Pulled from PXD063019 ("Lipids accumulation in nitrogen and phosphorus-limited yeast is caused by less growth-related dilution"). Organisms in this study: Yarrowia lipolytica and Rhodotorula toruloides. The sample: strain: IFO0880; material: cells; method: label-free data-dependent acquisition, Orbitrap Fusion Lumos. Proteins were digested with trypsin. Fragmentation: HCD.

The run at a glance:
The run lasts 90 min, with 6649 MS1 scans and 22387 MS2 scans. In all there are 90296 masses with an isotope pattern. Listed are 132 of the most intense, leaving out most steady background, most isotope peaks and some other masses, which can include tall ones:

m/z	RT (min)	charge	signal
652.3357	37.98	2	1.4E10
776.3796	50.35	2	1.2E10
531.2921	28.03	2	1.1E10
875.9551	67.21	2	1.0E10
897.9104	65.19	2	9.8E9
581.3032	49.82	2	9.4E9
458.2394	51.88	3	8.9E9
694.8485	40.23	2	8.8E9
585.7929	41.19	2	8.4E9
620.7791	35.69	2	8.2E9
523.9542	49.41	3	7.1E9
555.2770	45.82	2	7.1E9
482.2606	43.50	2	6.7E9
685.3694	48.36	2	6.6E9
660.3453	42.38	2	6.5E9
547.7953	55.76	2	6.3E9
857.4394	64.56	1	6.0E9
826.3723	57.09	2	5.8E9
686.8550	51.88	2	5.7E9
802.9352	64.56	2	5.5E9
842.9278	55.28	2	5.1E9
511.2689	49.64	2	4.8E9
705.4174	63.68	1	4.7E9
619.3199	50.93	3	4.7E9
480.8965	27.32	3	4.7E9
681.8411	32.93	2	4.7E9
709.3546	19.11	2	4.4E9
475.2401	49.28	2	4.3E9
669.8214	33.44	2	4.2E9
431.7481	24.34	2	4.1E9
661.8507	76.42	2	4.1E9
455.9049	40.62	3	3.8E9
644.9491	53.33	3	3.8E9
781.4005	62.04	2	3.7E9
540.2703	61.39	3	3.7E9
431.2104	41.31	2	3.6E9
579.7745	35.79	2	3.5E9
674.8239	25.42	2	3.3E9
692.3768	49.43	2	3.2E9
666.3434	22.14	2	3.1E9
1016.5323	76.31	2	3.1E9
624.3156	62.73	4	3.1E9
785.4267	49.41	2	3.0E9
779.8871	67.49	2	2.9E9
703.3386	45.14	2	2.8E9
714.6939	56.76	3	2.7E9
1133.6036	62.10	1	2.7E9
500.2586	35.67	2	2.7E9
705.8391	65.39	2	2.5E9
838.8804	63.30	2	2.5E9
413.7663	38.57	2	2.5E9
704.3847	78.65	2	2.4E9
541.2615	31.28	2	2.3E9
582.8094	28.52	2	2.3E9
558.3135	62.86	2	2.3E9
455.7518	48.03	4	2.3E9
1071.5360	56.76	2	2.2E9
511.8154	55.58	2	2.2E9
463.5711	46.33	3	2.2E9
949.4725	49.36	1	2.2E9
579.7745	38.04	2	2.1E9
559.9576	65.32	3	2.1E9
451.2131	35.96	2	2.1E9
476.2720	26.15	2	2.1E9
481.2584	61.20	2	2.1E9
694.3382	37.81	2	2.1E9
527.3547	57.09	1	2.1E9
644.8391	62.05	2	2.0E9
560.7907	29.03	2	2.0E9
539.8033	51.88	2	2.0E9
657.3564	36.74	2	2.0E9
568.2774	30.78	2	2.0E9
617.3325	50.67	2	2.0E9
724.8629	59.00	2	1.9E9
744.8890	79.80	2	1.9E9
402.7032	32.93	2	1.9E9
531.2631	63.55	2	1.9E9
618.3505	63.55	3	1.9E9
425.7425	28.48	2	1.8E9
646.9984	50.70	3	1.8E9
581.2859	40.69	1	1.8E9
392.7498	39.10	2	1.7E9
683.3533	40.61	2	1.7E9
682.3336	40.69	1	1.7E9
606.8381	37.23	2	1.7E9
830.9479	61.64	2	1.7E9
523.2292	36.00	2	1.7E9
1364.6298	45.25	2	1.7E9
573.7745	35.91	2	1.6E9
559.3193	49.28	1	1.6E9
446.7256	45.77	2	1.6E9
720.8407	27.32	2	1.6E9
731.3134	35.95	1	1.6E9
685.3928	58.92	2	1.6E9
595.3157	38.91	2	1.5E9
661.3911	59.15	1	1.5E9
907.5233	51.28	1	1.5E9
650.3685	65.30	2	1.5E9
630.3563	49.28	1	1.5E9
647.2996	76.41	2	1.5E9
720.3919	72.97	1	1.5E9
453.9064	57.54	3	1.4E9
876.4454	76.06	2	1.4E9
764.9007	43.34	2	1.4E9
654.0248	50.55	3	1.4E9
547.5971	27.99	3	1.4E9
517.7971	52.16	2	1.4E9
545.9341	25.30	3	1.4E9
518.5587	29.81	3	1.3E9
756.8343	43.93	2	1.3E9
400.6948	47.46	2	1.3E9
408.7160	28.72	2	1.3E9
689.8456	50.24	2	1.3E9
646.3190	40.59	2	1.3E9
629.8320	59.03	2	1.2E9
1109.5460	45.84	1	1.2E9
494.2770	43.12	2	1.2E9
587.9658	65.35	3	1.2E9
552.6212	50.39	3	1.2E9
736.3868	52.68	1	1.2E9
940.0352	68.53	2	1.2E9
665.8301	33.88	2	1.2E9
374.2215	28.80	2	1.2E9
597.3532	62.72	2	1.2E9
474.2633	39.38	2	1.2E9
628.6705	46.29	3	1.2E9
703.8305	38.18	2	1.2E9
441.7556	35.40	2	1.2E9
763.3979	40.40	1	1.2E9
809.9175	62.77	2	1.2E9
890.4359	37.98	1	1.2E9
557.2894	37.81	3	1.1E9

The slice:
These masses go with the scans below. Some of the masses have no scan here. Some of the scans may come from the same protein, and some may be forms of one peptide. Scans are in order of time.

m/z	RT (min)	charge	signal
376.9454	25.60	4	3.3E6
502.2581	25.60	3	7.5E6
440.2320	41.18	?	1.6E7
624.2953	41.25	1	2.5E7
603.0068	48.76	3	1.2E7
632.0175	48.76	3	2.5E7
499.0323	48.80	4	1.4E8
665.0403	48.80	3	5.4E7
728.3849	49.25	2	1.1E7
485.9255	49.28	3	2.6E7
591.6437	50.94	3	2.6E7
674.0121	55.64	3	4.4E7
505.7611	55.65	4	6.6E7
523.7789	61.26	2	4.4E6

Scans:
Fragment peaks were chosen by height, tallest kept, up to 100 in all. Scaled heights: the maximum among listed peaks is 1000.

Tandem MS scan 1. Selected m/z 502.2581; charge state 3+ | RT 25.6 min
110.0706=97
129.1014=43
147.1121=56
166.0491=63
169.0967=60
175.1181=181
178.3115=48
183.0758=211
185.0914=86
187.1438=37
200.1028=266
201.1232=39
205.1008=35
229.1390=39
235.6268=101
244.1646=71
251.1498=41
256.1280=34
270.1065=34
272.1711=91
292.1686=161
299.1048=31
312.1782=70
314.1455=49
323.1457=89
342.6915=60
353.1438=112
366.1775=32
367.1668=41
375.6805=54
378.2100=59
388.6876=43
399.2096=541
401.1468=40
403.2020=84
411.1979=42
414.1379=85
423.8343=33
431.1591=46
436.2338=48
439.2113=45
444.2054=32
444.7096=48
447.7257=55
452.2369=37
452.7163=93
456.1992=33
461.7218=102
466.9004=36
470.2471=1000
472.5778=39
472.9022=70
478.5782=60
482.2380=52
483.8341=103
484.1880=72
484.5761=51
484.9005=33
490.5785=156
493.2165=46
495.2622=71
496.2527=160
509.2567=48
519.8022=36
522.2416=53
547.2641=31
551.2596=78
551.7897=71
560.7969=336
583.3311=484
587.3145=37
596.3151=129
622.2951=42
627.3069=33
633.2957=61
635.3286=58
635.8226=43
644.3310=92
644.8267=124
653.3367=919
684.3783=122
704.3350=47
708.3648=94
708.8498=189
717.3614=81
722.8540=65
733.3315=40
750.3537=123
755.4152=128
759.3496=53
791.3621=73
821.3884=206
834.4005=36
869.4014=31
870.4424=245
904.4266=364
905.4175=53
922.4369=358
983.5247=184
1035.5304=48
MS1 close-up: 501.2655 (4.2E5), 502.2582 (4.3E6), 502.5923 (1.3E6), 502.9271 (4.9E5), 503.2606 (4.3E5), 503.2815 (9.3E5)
Possible identities:
1. AQNAHLDATLASHR (almost certain)
From: Proteophosphoglycan ppg4 (FGENESH: predicted gene_12.99, A0A0K3CM82)
Annotated peaks:
- y4, 470.25
- y12^2+, 653.34
- y3, 399.21
- y5, 583.33
- b9-18, 904.43
- b9, 922.44
- y10^2+, 560.80
- b2, 200.10
- y8, 870.44
- b2-17, 183.08
- b8, 821.39
- y13-17^2+, 708.85
- y9, 983.52
- y1, 175.12
- y5^2+, 292.17
- prec-18^3+, 496.25
- y11^2+, 596.32
- y7, 755.42
- y12-17^2+, 644.83
- b7, 750.35
- y6, 684.38
- b9^2+, 461.72
- y4^2+, 235.63
- imm H, 110.07
- y13-18^2+, 708.36
- b9-18^2+, 452.72
- y12-18^2+, 644.33
- internal NAH, 323.15
- y13^2+, 717.36
- y10-18^2+, 551.79
- y2, 312.18
- y13^3+, 478.58
- y6^2+, 342.69
- y7^2+, 378.21
- b6, 635.33
- b7^2+, 375.68
- b5, 522.24
- b9-17, 905.42
- b3, 314.15
- b10-18^2+, 509.26
- b10, 1035.53
- b8^2+, 411.20
- internal HL, 251.15
- b7-17, 733.33
- y11-18^2+, 587.31
- y4-18, 452.24
- internal HLD, 366.18

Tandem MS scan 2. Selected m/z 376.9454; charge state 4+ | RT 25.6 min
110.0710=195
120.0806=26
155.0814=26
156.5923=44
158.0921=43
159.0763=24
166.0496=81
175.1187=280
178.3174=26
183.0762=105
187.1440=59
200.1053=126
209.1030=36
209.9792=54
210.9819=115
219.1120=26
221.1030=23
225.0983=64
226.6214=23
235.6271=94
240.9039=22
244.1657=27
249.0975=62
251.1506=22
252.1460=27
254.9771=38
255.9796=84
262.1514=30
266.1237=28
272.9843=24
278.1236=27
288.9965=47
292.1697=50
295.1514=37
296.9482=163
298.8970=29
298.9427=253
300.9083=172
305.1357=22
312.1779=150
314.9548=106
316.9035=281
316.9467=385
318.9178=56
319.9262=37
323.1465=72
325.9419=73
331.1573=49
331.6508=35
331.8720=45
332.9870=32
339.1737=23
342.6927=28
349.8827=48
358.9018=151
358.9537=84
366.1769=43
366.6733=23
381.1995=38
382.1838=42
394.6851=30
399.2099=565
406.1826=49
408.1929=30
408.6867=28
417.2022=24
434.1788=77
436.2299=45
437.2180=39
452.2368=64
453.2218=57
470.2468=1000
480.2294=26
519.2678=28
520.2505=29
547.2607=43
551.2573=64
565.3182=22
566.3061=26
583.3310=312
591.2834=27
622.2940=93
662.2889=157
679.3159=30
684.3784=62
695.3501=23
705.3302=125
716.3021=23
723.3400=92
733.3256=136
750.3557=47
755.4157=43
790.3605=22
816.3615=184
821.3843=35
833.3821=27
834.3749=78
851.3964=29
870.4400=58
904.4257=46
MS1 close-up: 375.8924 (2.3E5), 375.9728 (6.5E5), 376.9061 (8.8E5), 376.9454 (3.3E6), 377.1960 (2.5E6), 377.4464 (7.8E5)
The same neutral mass as scan 1, at another charge and at about the same time. Recurring here: scan 1's y4, y4^2+, y5, y5^2+, y6, y6^2+, y7 and y8.
Possible identities:
1. AQNAHLDATLASHR (almost certain)
From: Proteophosphoglycan ppg4 (FGENESH: predicted gene_12.99, A0A0K3CM82)
Annotated peaks:
- y4, 470.25
- y3, 399.21
- y5, 583.33
- y1, 175.12
- imm H, 110.07
- y2, 312.18
- b7-17, 733.33
- b2, 200.11
- b2-17, 183.08
- y4^2+, 235.63
- internal NAH, 323.15
- y4-18, 452.24
- internal SH, 225.10
- y6, 684.38
- y8, 870.44
- y4-17, 453.22
- y5^2+, 292.17
- b7, 750.36
- b9-18, 904.43
- internal NAHL, 436.23
- y2^2+, 156.59
- y1-17, 158.09
- internal HLD, 366.18
- y7, 755.42
- y3-17, 382.18
- y3-18, 381.20
- y2-17, 295.15
- internal AH, 209.10
- b8, 821.38
- y6^2+, 342.69
- y5-17, 566.31
- internal AS, 159.08
- b7-18^2+, 366.67
- y4-18^2+, 226.62
- y5-18, 565.32
- internal HL, 251.15

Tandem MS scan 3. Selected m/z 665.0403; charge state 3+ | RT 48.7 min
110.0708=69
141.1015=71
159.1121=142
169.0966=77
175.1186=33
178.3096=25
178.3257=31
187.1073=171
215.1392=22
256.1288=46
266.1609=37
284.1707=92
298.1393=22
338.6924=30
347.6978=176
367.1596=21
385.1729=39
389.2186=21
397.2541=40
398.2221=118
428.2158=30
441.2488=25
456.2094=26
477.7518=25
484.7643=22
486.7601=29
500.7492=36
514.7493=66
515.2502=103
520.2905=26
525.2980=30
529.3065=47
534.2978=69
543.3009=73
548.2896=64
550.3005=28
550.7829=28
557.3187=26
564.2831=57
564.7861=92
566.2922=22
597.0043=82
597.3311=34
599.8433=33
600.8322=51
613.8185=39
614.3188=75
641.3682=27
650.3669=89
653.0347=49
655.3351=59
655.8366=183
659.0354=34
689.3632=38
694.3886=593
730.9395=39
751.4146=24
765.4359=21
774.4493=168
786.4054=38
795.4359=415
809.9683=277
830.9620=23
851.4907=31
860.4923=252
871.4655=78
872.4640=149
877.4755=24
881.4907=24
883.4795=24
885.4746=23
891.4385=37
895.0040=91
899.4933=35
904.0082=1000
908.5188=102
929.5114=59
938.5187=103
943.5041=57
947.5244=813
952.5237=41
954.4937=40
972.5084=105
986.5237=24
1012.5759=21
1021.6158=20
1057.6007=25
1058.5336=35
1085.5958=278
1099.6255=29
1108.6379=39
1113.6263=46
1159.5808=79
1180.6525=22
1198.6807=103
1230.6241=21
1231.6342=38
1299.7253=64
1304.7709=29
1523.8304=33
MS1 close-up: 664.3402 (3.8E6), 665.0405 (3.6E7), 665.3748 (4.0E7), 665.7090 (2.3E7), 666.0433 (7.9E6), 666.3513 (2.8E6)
Possible identities:
1. VSSTASRPVSLITPAELHK (almost certain)
From: BY PROTMAP: gi|647397094|emb|CDR39862.1| RHTO0S04e11056g1_1 [Rhodosporidium toruloides] (FGENESH: predicted gene_8.448, A0A0K3CJA5)
Annotated peaks:
- y17^2+, 904.01
- y18^2+, 947.52
- y6, 694.39
- y7, 795.44
- b11, 1085.60
- y15^2+, 809.97
- y16^2+, 860.49
- y6^2+, 347.70
- b2, 187.11
- y14^2+, 774.45
- a2, 159.11
- y7^2+, 398.22
- b10, 972.51
- b6-18, 515.25
- y18-18^2+, 938.52
- b12, 1198.68
- y8, 908.52
- y2, 284.17
- y17-18^2+, 895.00
- b13^2+, 650.37
- b2-18, 169.10
- b11^2+, 543.30
- imm H, 110.07
- b11-18^2+, 534.30
- b13, 1299.73
- b3-18, 256.13
- y3, 397.25
- b10-18, 954.49
- y13^2+, 730.94
- y10, 1108.64
- b8, 786.41
- b7, 689.36
- y2-18, 266.16
- prec-18^3+, 659.04
- y5, 597.33
- b12^2+, 599.84
- y16-18^2+, 851.49
- b5-18, 428.22
- y6-18^2+, 338.69
- b10^2+, 486.76
- b13-18^2+, 641.37
- a11, 1057.60
- b10-18^2+, 477.75
- b9, 885.47
- internal PAE, 298.14
- internal IT, 215.14
- y7-18^2+, 389.22

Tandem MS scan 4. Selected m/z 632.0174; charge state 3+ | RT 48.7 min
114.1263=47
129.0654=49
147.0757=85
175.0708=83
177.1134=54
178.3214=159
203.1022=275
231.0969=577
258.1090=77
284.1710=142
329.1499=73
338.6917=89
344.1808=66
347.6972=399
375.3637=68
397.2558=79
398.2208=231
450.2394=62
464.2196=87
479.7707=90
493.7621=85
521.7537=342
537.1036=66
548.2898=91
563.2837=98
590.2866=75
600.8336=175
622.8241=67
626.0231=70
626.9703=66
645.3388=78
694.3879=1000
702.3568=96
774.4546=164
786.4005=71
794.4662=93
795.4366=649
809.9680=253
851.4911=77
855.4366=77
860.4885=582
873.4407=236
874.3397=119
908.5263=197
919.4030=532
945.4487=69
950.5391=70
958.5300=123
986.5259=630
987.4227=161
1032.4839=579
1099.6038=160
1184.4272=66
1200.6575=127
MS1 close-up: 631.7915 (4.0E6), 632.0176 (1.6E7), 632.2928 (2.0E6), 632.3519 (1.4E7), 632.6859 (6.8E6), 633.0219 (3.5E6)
Compared with scan 3, the neutral mass is about 99.07 Da lighter. The two peak together, so the shorter may have broken off the longer in the ion source. Shared peaks include scan 3's y6, y6^2+, y7, y7^2+, y8, y14^2+, y15^2+ and y16^2+. Moved by the same mass, divided by the ion's charge: scan 3's b7 to 590.29 (b6 here), b9 to 786.40 (b8 here), b10 to 873.44 (b9 here), b11 to 986.53 (b10 here), b11^2+ to 493.76 (b10^2+ here).
Possible identities:
1. SSTASRPVSLITPAELHK (almost certain)
From: BY PROTMAP: gi|647397094|emb|CDR39862.1| RHTO0S04e11056g1_1 [Rhodosporidium toruloides] (FGENESH: predicted gene_8.448, A0A0K3CJA5)
Annotated peaks:
- y6, 694.39
- y7, 795.44
- b10, 986.53
- y16^2+, 860.49
- y6^2+, 347.70
- y15^2+, 809.97
- b9, 873.44
- y7^2+, 398.22
- y8, 908.53
- b12^2+, 600.83
- y14^2+, 774.45
- b11, 1099.60
- y2, 284.17
- b12, 1200.66
- a10, 958.53
- y6-18^2+, 338.69
- a2, 147.08
- b10^2+, 493.76
- b2, 175.07
- y3, 397.26
- b9-18, 855.44
- y16-18^2+, 851.49
- b3-18, 258.11
- b6, 590.29
- b4-18, 329.15
- b8, 786.40

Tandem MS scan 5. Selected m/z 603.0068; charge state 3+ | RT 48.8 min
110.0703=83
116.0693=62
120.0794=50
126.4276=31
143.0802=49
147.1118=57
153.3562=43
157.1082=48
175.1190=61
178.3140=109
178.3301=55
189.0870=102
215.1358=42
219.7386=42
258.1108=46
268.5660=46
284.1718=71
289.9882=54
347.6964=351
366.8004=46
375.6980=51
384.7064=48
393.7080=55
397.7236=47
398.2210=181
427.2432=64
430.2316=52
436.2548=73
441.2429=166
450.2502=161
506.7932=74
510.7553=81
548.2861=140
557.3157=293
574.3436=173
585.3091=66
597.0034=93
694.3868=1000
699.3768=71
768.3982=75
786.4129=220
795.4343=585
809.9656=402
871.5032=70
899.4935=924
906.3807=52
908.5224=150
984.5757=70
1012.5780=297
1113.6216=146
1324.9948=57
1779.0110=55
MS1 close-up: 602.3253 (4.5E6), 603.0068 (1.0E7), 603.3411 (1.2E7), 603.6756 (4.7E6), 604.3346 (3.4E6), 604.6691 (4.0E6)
Against scan 4, the neutral mass is about 87.03 Da lighter. The two peak together, so the shorter may have broken off the longer in the ion source. Recurring here: scan 4's y2, y6, y6^2+, y7, y7^2+, y8 and y15^2+. Shifted by that mass, divided by the ion's charge: that scan's b8 to 699.38 (b7 here), b9 to 786.41 (b8 here), b10 to 899.49 (b9 here), b10^2+ to 450.25 (b9^2+ here), b11 to 1012.58 (b10 here).
Possible identities:
1. STASRPVSLITPAELHK (almost certain)
From: BY PROTMAP: gi|647397094|emb|CDR39862.1| RHTO0S04e11056g1_1 [Rhodosporidium toruloides] (FGENESH: predicted gene_8.448, A0A0K3CJA5)
Annotated peaks:
- y6, 694.39
- b9, 899.49
- y7, 795.43
- y15^2+, 809.97
- y6^2+, 347.70
- b10, 1012.58
- b11^2+, 557.32
- b8, 786.41
- y7^2+, 398.22
- b9-18^2+, 441.24
- b9^2+, 450.25
- y8, 908.52
- b11, 1113.62
- b2, 189.09
- prec-18^3+, 597.00
- imm H, 110.07
- b8-18, 768.40
- b10^2+, 506.79
- y2, 284.17
- b7, 699.38
- a10, 984.58
- a9, 871.50
- y1, 147.11
- b8^2+, 393.71
- b8-18^2+, 384.71

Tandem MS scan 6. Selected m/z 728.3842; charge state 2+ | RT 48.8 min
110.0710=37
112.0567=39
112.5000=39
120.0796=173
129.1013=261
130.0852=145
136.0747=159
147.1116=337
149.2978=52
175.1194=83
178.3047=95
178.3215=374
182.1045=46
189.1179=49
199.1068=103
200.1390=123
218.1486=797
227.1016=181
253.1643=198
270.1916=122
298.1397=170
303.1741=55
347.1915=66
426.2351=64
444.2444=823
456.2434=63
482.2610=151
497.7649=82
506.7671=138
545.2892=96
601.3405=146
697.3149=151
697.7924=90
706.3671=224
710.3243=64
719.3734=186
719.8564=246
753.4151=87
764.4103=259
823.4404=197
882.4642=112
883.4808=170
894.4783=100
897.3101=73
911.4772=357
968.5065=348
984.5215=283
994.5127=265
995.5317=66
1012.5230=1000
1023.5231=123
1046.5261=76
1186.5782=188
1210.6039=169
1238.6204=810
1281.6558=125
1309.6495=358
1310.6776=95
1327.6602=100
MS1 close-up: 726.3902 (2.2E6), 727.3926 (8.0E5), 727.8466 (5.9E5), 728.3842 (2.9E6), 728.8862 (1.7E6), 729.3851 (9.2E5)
Possible identities:
1. IRYPAYFTPEAK (almost certain)
From: cAMP-dependent protein kinase (AAT19DRAFT_16605, A0A2T0A3U3)
Annotated peaks:
- b8, 1012.52
- y4, 444.24
- b10, 1238.62
- y2, 218.15
- b11, 1309.65
- b7, 911.48
- y1, 147.11
- a8, 984.52
- b8-18, 994.51
- y1-18, 129.10
- b6, 764.41
- b2-17, 253.16
- y10, 1186.58
- prec-18^2+, 719.37
- internal PE, 227.10
- imm F, 120.08
- internal PEA, 298.14
- a7, 883.48
- imm Y, 136.07
- b5, 601.34
- y1-17, 130.09
- b8^2+, 506.77
- a11, 1281.66
- y2-18, 200.14
- y9, 1023.52
- b2, 270.19
- internal TP, 199.11
- y5, 545.29
- b8-18^2+, 497.76
- y3, 347.19
- y4-18, 426.24
- b7^2+, 456.24

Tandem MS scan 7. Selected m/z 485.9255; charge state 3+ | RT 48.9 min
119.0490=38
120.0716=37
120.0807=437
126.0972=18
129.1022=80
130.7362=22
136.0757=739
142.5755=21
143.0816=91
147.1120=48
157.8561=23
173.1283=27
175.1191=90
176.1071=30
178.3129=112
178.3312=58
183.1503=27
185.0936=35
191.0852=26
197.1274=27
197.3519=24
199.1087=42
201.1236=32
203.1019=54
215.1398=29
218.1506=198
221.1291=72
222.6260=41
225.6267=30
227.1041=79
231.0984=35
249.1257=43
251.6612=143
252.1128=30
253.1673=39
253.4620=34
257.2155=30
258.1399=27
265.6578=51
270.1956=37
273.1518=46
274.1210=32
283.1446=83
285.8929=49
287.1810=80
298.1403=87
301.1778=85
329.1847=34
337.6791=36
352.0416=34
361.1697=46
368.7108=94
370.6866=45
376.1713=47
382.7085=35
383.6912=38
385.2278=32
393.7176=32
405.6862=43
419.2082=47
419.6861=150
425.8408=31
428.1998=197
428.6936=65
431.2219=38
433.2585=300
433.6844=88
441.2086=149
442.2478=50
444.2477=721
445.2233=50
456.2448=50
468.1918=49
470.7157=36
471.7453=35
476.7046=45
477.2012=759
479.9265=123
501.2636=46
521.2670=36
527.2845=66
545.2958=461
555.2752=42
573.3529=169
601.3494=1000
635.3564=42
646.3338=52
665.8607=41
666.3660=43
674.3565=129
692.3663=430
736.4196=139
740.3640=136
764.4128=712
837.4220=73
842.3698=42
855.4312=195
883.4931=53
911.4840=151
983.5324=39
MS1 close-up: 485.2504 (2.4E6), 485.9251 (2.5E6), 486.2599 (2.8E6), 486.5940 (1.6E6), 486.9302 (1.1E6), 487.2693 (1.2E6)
The same neutral mass as scan 6, in a different charge state and at about the same time. Shared peaks include that scan's b5, b6, b7, b7^2+, y1, y2, y4 and y5.
Possible identities:
1. IRYPAYFTPEAK (almost certain)
From: cAMP-dependent protein kinase (AAT19DRAFT_16605, A0A2T0A3U3)
Annotated peaks:
- b5, 601.35
- imm Y, 136.08
- y4, 444.25
- b6, 764.41
- y5, 545.30
- imm F, 120.08
- y6, 692.37
- b3, 433.26
- y2, 218.15
- y7, 855.43
- a5, 573.35
- b7, 911.48
- a6, 736.42
- y6-18, 674.36
- prec-18^3+, 479.93
- internal PEA, 298.14
- b5^2+, 301.18
- y1-18, 129.10
- internal PE, 227.10
- y7-18, 837.42
- internal FT-28, 221.13
- y5-18, 527.28
- a7, 883.49
- b11-18^2+, 646.33
- b4^2+, 265.66
- b7^2+, 456.24
- y1, 147.11
- y7-18^2+, 419.21
- y5^2+, 273.15
- internal FT, 249.13
- internal TP, 199.11
- y4^2+, 222.63
- b2-17, 253.17
- b2, 270.20
- y6-18^2+, 337.68
- b6^2+, 382.71
- y3-18, 329.18
- y2-17, 201.12

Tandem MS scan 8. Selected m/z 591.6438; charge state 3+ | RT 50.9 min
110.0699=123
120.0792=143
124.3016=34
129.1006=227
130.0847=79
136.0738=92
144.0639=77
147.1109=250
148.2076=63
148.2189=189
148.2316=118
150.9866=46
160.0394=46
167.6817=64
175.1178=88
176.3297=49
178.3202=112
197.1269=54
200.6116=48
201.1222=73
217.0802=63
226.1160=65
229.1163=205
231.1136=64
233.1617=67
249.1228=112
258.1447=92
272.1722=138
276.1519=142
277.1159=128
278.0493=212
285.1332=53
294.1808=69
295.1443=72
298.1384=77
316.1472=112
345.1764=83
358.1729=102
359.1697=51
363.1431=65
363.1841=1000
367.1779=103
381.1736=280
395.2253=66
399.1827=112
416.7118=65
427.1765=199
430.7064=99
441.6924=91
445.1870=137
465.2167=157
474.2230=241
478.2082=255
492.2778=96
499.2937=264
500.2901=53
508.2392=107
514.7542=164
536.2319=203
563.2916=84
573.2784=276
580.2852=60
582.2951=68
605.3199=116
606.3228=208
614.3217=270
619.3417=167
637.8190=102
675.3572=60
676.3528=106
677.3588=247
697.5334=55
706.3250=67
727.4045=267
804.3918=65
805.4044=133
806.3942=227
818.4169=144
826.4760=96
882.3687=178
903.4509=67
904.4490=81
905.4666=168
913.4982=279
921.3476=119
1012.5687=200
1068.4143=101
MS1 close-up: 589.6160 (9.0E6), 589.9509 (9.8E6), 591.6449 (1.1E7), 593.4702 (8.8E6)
Possible identities:
1. HFNHPQVSVLDGGLPR (almost certain)
From: BY PROTMAP: gi|647397094|emb|CDR39862.1| RHTO0S04e11056g1_1 [Rhodosporidium toruloides] (FGENESH: predicted gene_8.448, A0A0K3CJA5)
Annotated peaks:
- b6^2+, 381.17
- y9, 913.50
- y6, 614.32
- y7, 727.40
- y5, 499.29
- b8^2+, 474.22
- b4, 536.23
- y10, 1012.57
- y12^2+, 619.34
- b9-18^2+, 514.75
- b8-18^2+, 465.22
- y15^2+, 818.42
- imm F, 120.08
- y2, 272.17
- imm H, 110.07
- a4, 508.24
- b11^2+, 637.82
- b7^2+, 430.71
- y8, 826.48
- y1, 175.12
- b2, 285.13

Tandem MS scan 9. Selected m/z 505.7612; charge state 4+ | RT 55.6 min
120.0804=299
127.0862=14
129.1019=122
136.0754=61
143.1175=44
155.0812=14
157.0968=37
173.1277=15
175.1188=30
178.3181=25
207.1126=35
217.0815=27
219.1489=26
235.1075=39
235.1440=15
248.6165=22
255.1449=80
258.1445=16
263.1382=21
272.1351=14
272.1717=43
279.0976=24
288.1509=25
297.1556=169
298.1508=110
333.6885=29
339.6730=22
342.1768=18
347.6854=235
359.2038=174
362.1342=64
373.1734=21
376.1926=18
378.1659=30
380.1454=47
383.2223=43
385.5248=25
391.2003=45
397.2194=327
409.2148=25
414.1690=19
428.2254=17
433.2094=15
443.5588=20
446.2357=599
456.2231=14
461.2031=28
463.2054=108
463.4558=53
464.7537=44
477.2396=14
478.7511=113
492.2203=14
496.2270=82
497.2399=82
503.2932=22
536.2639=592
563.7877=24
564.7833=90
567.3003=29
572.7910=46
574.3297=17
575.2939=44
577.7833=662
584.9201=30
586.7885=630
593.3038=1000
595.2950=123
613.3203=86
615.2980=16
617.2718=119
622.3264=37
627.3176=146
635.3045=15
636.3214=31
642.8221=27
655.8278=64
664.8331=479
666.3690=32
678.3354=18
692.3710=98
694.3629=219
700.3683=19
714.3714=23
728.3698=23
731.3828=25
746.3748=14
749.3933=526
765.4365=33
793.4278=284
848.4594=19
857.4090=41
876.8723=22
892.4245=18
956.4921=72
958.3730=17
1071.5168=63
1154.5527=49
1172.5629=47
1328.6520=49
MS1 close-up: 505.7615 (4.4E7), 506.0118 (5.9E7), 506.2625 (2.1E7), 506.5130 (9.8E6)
Possible identities:
1. RDSHVVVYDTVGVFSSPR (almost certain)
From: BY PROTMAP: gi|647397094|emb|CDR39862.1| RHTO0S04e11056g1_1 [Rhodosporidium toruloides] (FGENESH: predicted gene_8.448, A0A0K3CJA5)
Annotated peaks:
- y5, 593.30
- b10-18^2+, 577.78
- b10^2+, 586.79
- y4, 446.24
- b9^2+, 536.26
- y7, 749.39
- b12^2+, 664.83
- b7^2+, 397.22
- imm F, 120.08
- b7, 793.43
- b6^2+, 347.69
- b6, 694.36
- y3, 359.20
- y5^2+, 297.16
- b11-18^2+, 627.32
- b5, 595.30
- internal VG-28, 129.10
- b8^2+, 478.75
- b5^2+, 298.15
- y6, 692.37
- b4, 496.23
- y2-17, 255.14
- b8, 956.49
- b12-18^2+, 655.83
- internal YDT-18, 362.13
- b9, 1071.52
- imm Y, 136.08
- b12, 1328.65
- b10-18, 1154.55
- b10, 1172.56
- internal YDT, 380.15
- internal GVFS, 391.20
- y5-18, 575.29
- y2, 272.17
- internal FS, 235.11
- internal VG, 157.10
- internal FS-28, 207.11
- a7, 765.44
- a6, 666.37
- b11^2+, 636.32
- internal VYD, 378.17
- y1, 175.12
- a5, 567.30
- internal DT, 217.08
- y7-18, 731.38
- y5-18^2+, 288.15
- internal YD, 279.10
- b13^2+, 714.37
- b4^2+, 248.62
- internal DTVG, 373.17
- internal VY, 263.14
- b12^3+, 443.56
- y8, 848.46
- y3-17, 342.18
- y4-18, 428.23
- internal TVG, 258.14
- internal VY-28, 235.14
- b2, 272.14

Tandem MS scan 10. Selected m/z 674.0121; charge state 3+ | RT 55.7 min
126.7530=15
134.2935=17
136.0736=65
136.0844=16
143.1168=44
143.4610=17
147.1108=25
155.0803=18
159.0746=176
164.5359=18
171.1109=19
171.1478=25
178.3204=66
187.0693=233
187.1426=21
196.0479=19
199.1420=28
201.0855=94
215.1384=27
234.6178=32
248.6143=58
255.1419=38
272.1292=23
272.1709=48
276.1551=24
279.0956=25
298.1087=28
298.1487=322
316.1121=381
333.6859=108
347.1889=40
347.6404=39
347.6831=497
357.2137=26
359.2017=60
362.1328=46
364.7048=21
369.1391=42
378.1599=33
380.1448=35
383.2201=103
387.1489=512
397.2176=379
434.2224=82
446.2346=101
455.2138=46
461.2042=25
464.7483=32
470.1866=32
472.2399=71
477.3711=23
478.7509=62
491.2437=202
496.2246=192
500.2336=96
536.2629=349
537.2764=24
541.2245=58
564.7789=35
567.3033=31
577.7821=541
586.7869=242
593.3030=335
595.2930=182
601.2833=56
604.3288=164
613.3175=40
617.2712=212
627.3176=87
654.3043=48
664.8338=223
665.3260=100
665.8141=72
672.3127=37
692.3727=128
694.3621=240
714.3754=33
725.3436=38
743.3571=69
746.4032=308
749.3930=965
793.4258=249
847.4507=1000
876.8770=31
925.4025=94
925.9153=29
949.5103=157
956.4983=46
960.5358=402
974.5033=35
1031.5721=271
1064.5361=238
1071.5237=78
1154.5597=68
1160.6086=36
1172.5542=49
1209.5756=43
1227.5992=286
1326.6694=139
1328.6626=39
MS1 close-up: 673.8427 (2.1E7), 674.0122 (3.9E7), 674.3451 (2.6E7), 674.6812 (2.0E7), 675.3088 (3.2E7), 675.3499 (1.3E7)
The same neutral mass as scan 9, at another charge and at about the same time. The peaks in common include scan 9's b12^2+, b13^2+, y2, y3, y4, y5, y6 and y7.
Possible identities:
1. RDSHVVVYDTVGVFSSPR (almost certain)
From: BY PROTMAP: gi|647397094|emb|CDR39862.1| RHTO0S04e11056g1_1 [Rhodosporidium toruloides] (FGENESH: predicted gene_8.448, A0A0K3CJA5)
Annotated peaks:
- y7, 749.39
- b10-18^2+, 577.78
- b6^2+, 347.68
- b7^2+, 397.22
- b9^2+, 536.26
- y5, 593.30
- b5^2+, 298.15
- y11, 1227.60
- b7, 793.43
- b10^2+, 586.79
- b6, 694.36
- y10, 1064.54
- b12^2+, 664.83
- b4, 496.22
- b5, 595.29
- y9, 949.51
- y12, 1326.67
- y6, 692.37
- y4, 446.23
- b11-18^2+, 627.32
- b9, 1071.52
- b10-18, 1154.56
- imm Y, 136.07
- b8^2+, 478.75
- y3, 359.20
- b4^2+, 248.61
- b10, 1172.55
- y2, 272.17
- internal YDT-18, 362.13
- b8, 956.50
- y11-18, 1209.58
- b12, 1328.66
- y2-17, 255.14
- internal YDT, 380.14
- b13^2+, 714.38
- internal VV, 199.14
- internal TVGV, 357.21
- internal YD, 279.10
- internal VV-28, 171.15
Probably co-isolated: DAEAITAAIGSAEK/2 at m/z 673.84, with y1 147.11, b2 187.07, y2 276.16, b3 316.11, y3 347.19, b4 387.15, y4 434.22, y5 491.24, b5 500.23, b6 601.28, y6 604.33, b8 743.36, y8 746.40, y9 847.45, y10 960.54, y11 1031.57, y12 1160.61

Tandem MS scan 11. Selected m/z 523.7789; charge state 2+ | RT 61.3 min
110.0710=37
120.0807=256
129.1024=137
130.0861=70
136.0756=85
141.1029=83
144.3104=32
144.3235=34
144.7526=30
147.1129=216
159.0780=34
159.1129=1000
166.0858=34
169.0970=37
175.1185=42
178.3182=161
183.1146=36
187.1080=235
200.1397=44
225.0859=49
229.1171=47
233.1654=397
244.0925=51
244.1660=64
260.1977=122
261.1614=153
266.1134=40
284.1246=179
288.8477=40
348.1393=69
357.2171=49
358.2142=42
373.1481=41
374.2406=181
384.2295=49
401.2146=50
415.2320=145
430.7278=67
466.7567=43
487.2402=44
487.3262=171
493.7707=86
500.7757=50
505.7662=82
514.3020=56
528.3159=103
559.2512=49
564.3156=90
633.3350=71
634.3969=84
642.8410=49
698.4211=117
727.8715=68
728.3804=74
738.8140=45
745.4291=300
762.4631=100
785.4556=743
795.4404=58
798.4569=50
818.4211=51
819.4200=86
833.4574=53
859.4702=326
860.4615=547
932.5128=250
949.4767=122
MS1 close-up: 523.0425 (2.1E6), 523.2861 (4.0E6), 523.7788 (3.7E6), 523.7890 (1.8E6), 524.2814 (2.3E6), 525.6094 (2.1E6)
Possible identities: unidentified

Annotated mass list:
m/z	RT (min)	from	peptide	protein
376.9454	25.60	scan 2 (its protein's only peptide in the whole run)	AQNAHLDATLASHR	Proteophosphoglycan ppg4 (A0A0K3CM82) (rests on one peptide)
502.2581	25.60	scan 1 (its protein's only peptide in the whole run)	AQNAHLDATLASHR	Proteophosphoglycan ppg4 (A0A0K3CM82) (rests on one peptide)
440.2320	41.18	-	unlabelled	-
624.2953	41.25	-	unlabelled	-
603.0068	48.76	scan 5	STASRPVSLITPAELHK	BY PROTMAP: gi|647397094|emb|CDR39862.1| RHTO0S04e11056g1_1 [Rhodosporidium toruloides] (A0A0K3CJA5)
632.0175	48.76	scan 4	SSTASRPVSLITPAELHK	BY PROTMAP: gi|647397094|emb|CDR39862.1| RHTO0S04e11056g1_1 [Rhodosporidium toruloides] (A0A0K3CJA5)
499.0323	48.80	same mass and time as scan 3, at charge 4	VSSTASRPVSLITPAELHK	BY PROTMAP: gi|647397094|emb|CDR39862.1| RHTO0S04e11056g1_1 [Rhodosporidium toruloides] (A0A0K3CJA5)
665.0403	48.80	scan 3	VSSTASRPVSLITPAELHK	BY PROTMAP: gi|647397094|emb|CDR39862.1| RHTO0S04e11056g1_1 [Rhodosporidium toruloides] (A0A0K3CJA5)
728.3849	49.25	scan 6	IRYPAYFTPEAK	cAMP-dependent protein kinase (A0A2T0A3U3)
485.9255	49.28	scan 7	IRYPAYFTPEAK	cAMP-dependent protein kinase (A0A2T0A3U3)
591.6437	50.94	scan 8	HFNHPQVSVLDGGLPR	BY PROTMAP: gi|647397094|emb|CDR39862.1| RHTO0S04e11056g1_1 [Rhodosporidium toruloides] (A0A0K3CJA5)
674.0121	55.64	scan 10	RDSHVVVYDTVGVFSSPR	BY PROTMAP: gi|647397094|emb|CDR39862.1| RHTO0S04e11056g1_1 [Rhodosporidium toruloides] (A0A0K3CJA5)
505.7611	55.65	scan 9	RDSHVVVYDTVGVFSSPR	BY PROTMAP: gi|647397094|emb|CDR39862.1| RHTO0S04e11056g1_1 [Rhodosporidium toruloides] (A0A0K3CJA5)
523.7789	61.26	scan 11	unlabelled	-

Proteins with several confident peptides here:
- Scans 3, 4, 5, 8, 9 and 10: 5 peptides of BY PROTMAP: gi|647397094|emb|CDR39862.1| RHTO0S04e11056g1_1 [Rhodosporidium toruloides] (FGENESH: predicted gene_8.448, A0A0K3CJA5). These scans cover residues 21-39, 115-132 and 139-154 of its 368 residues.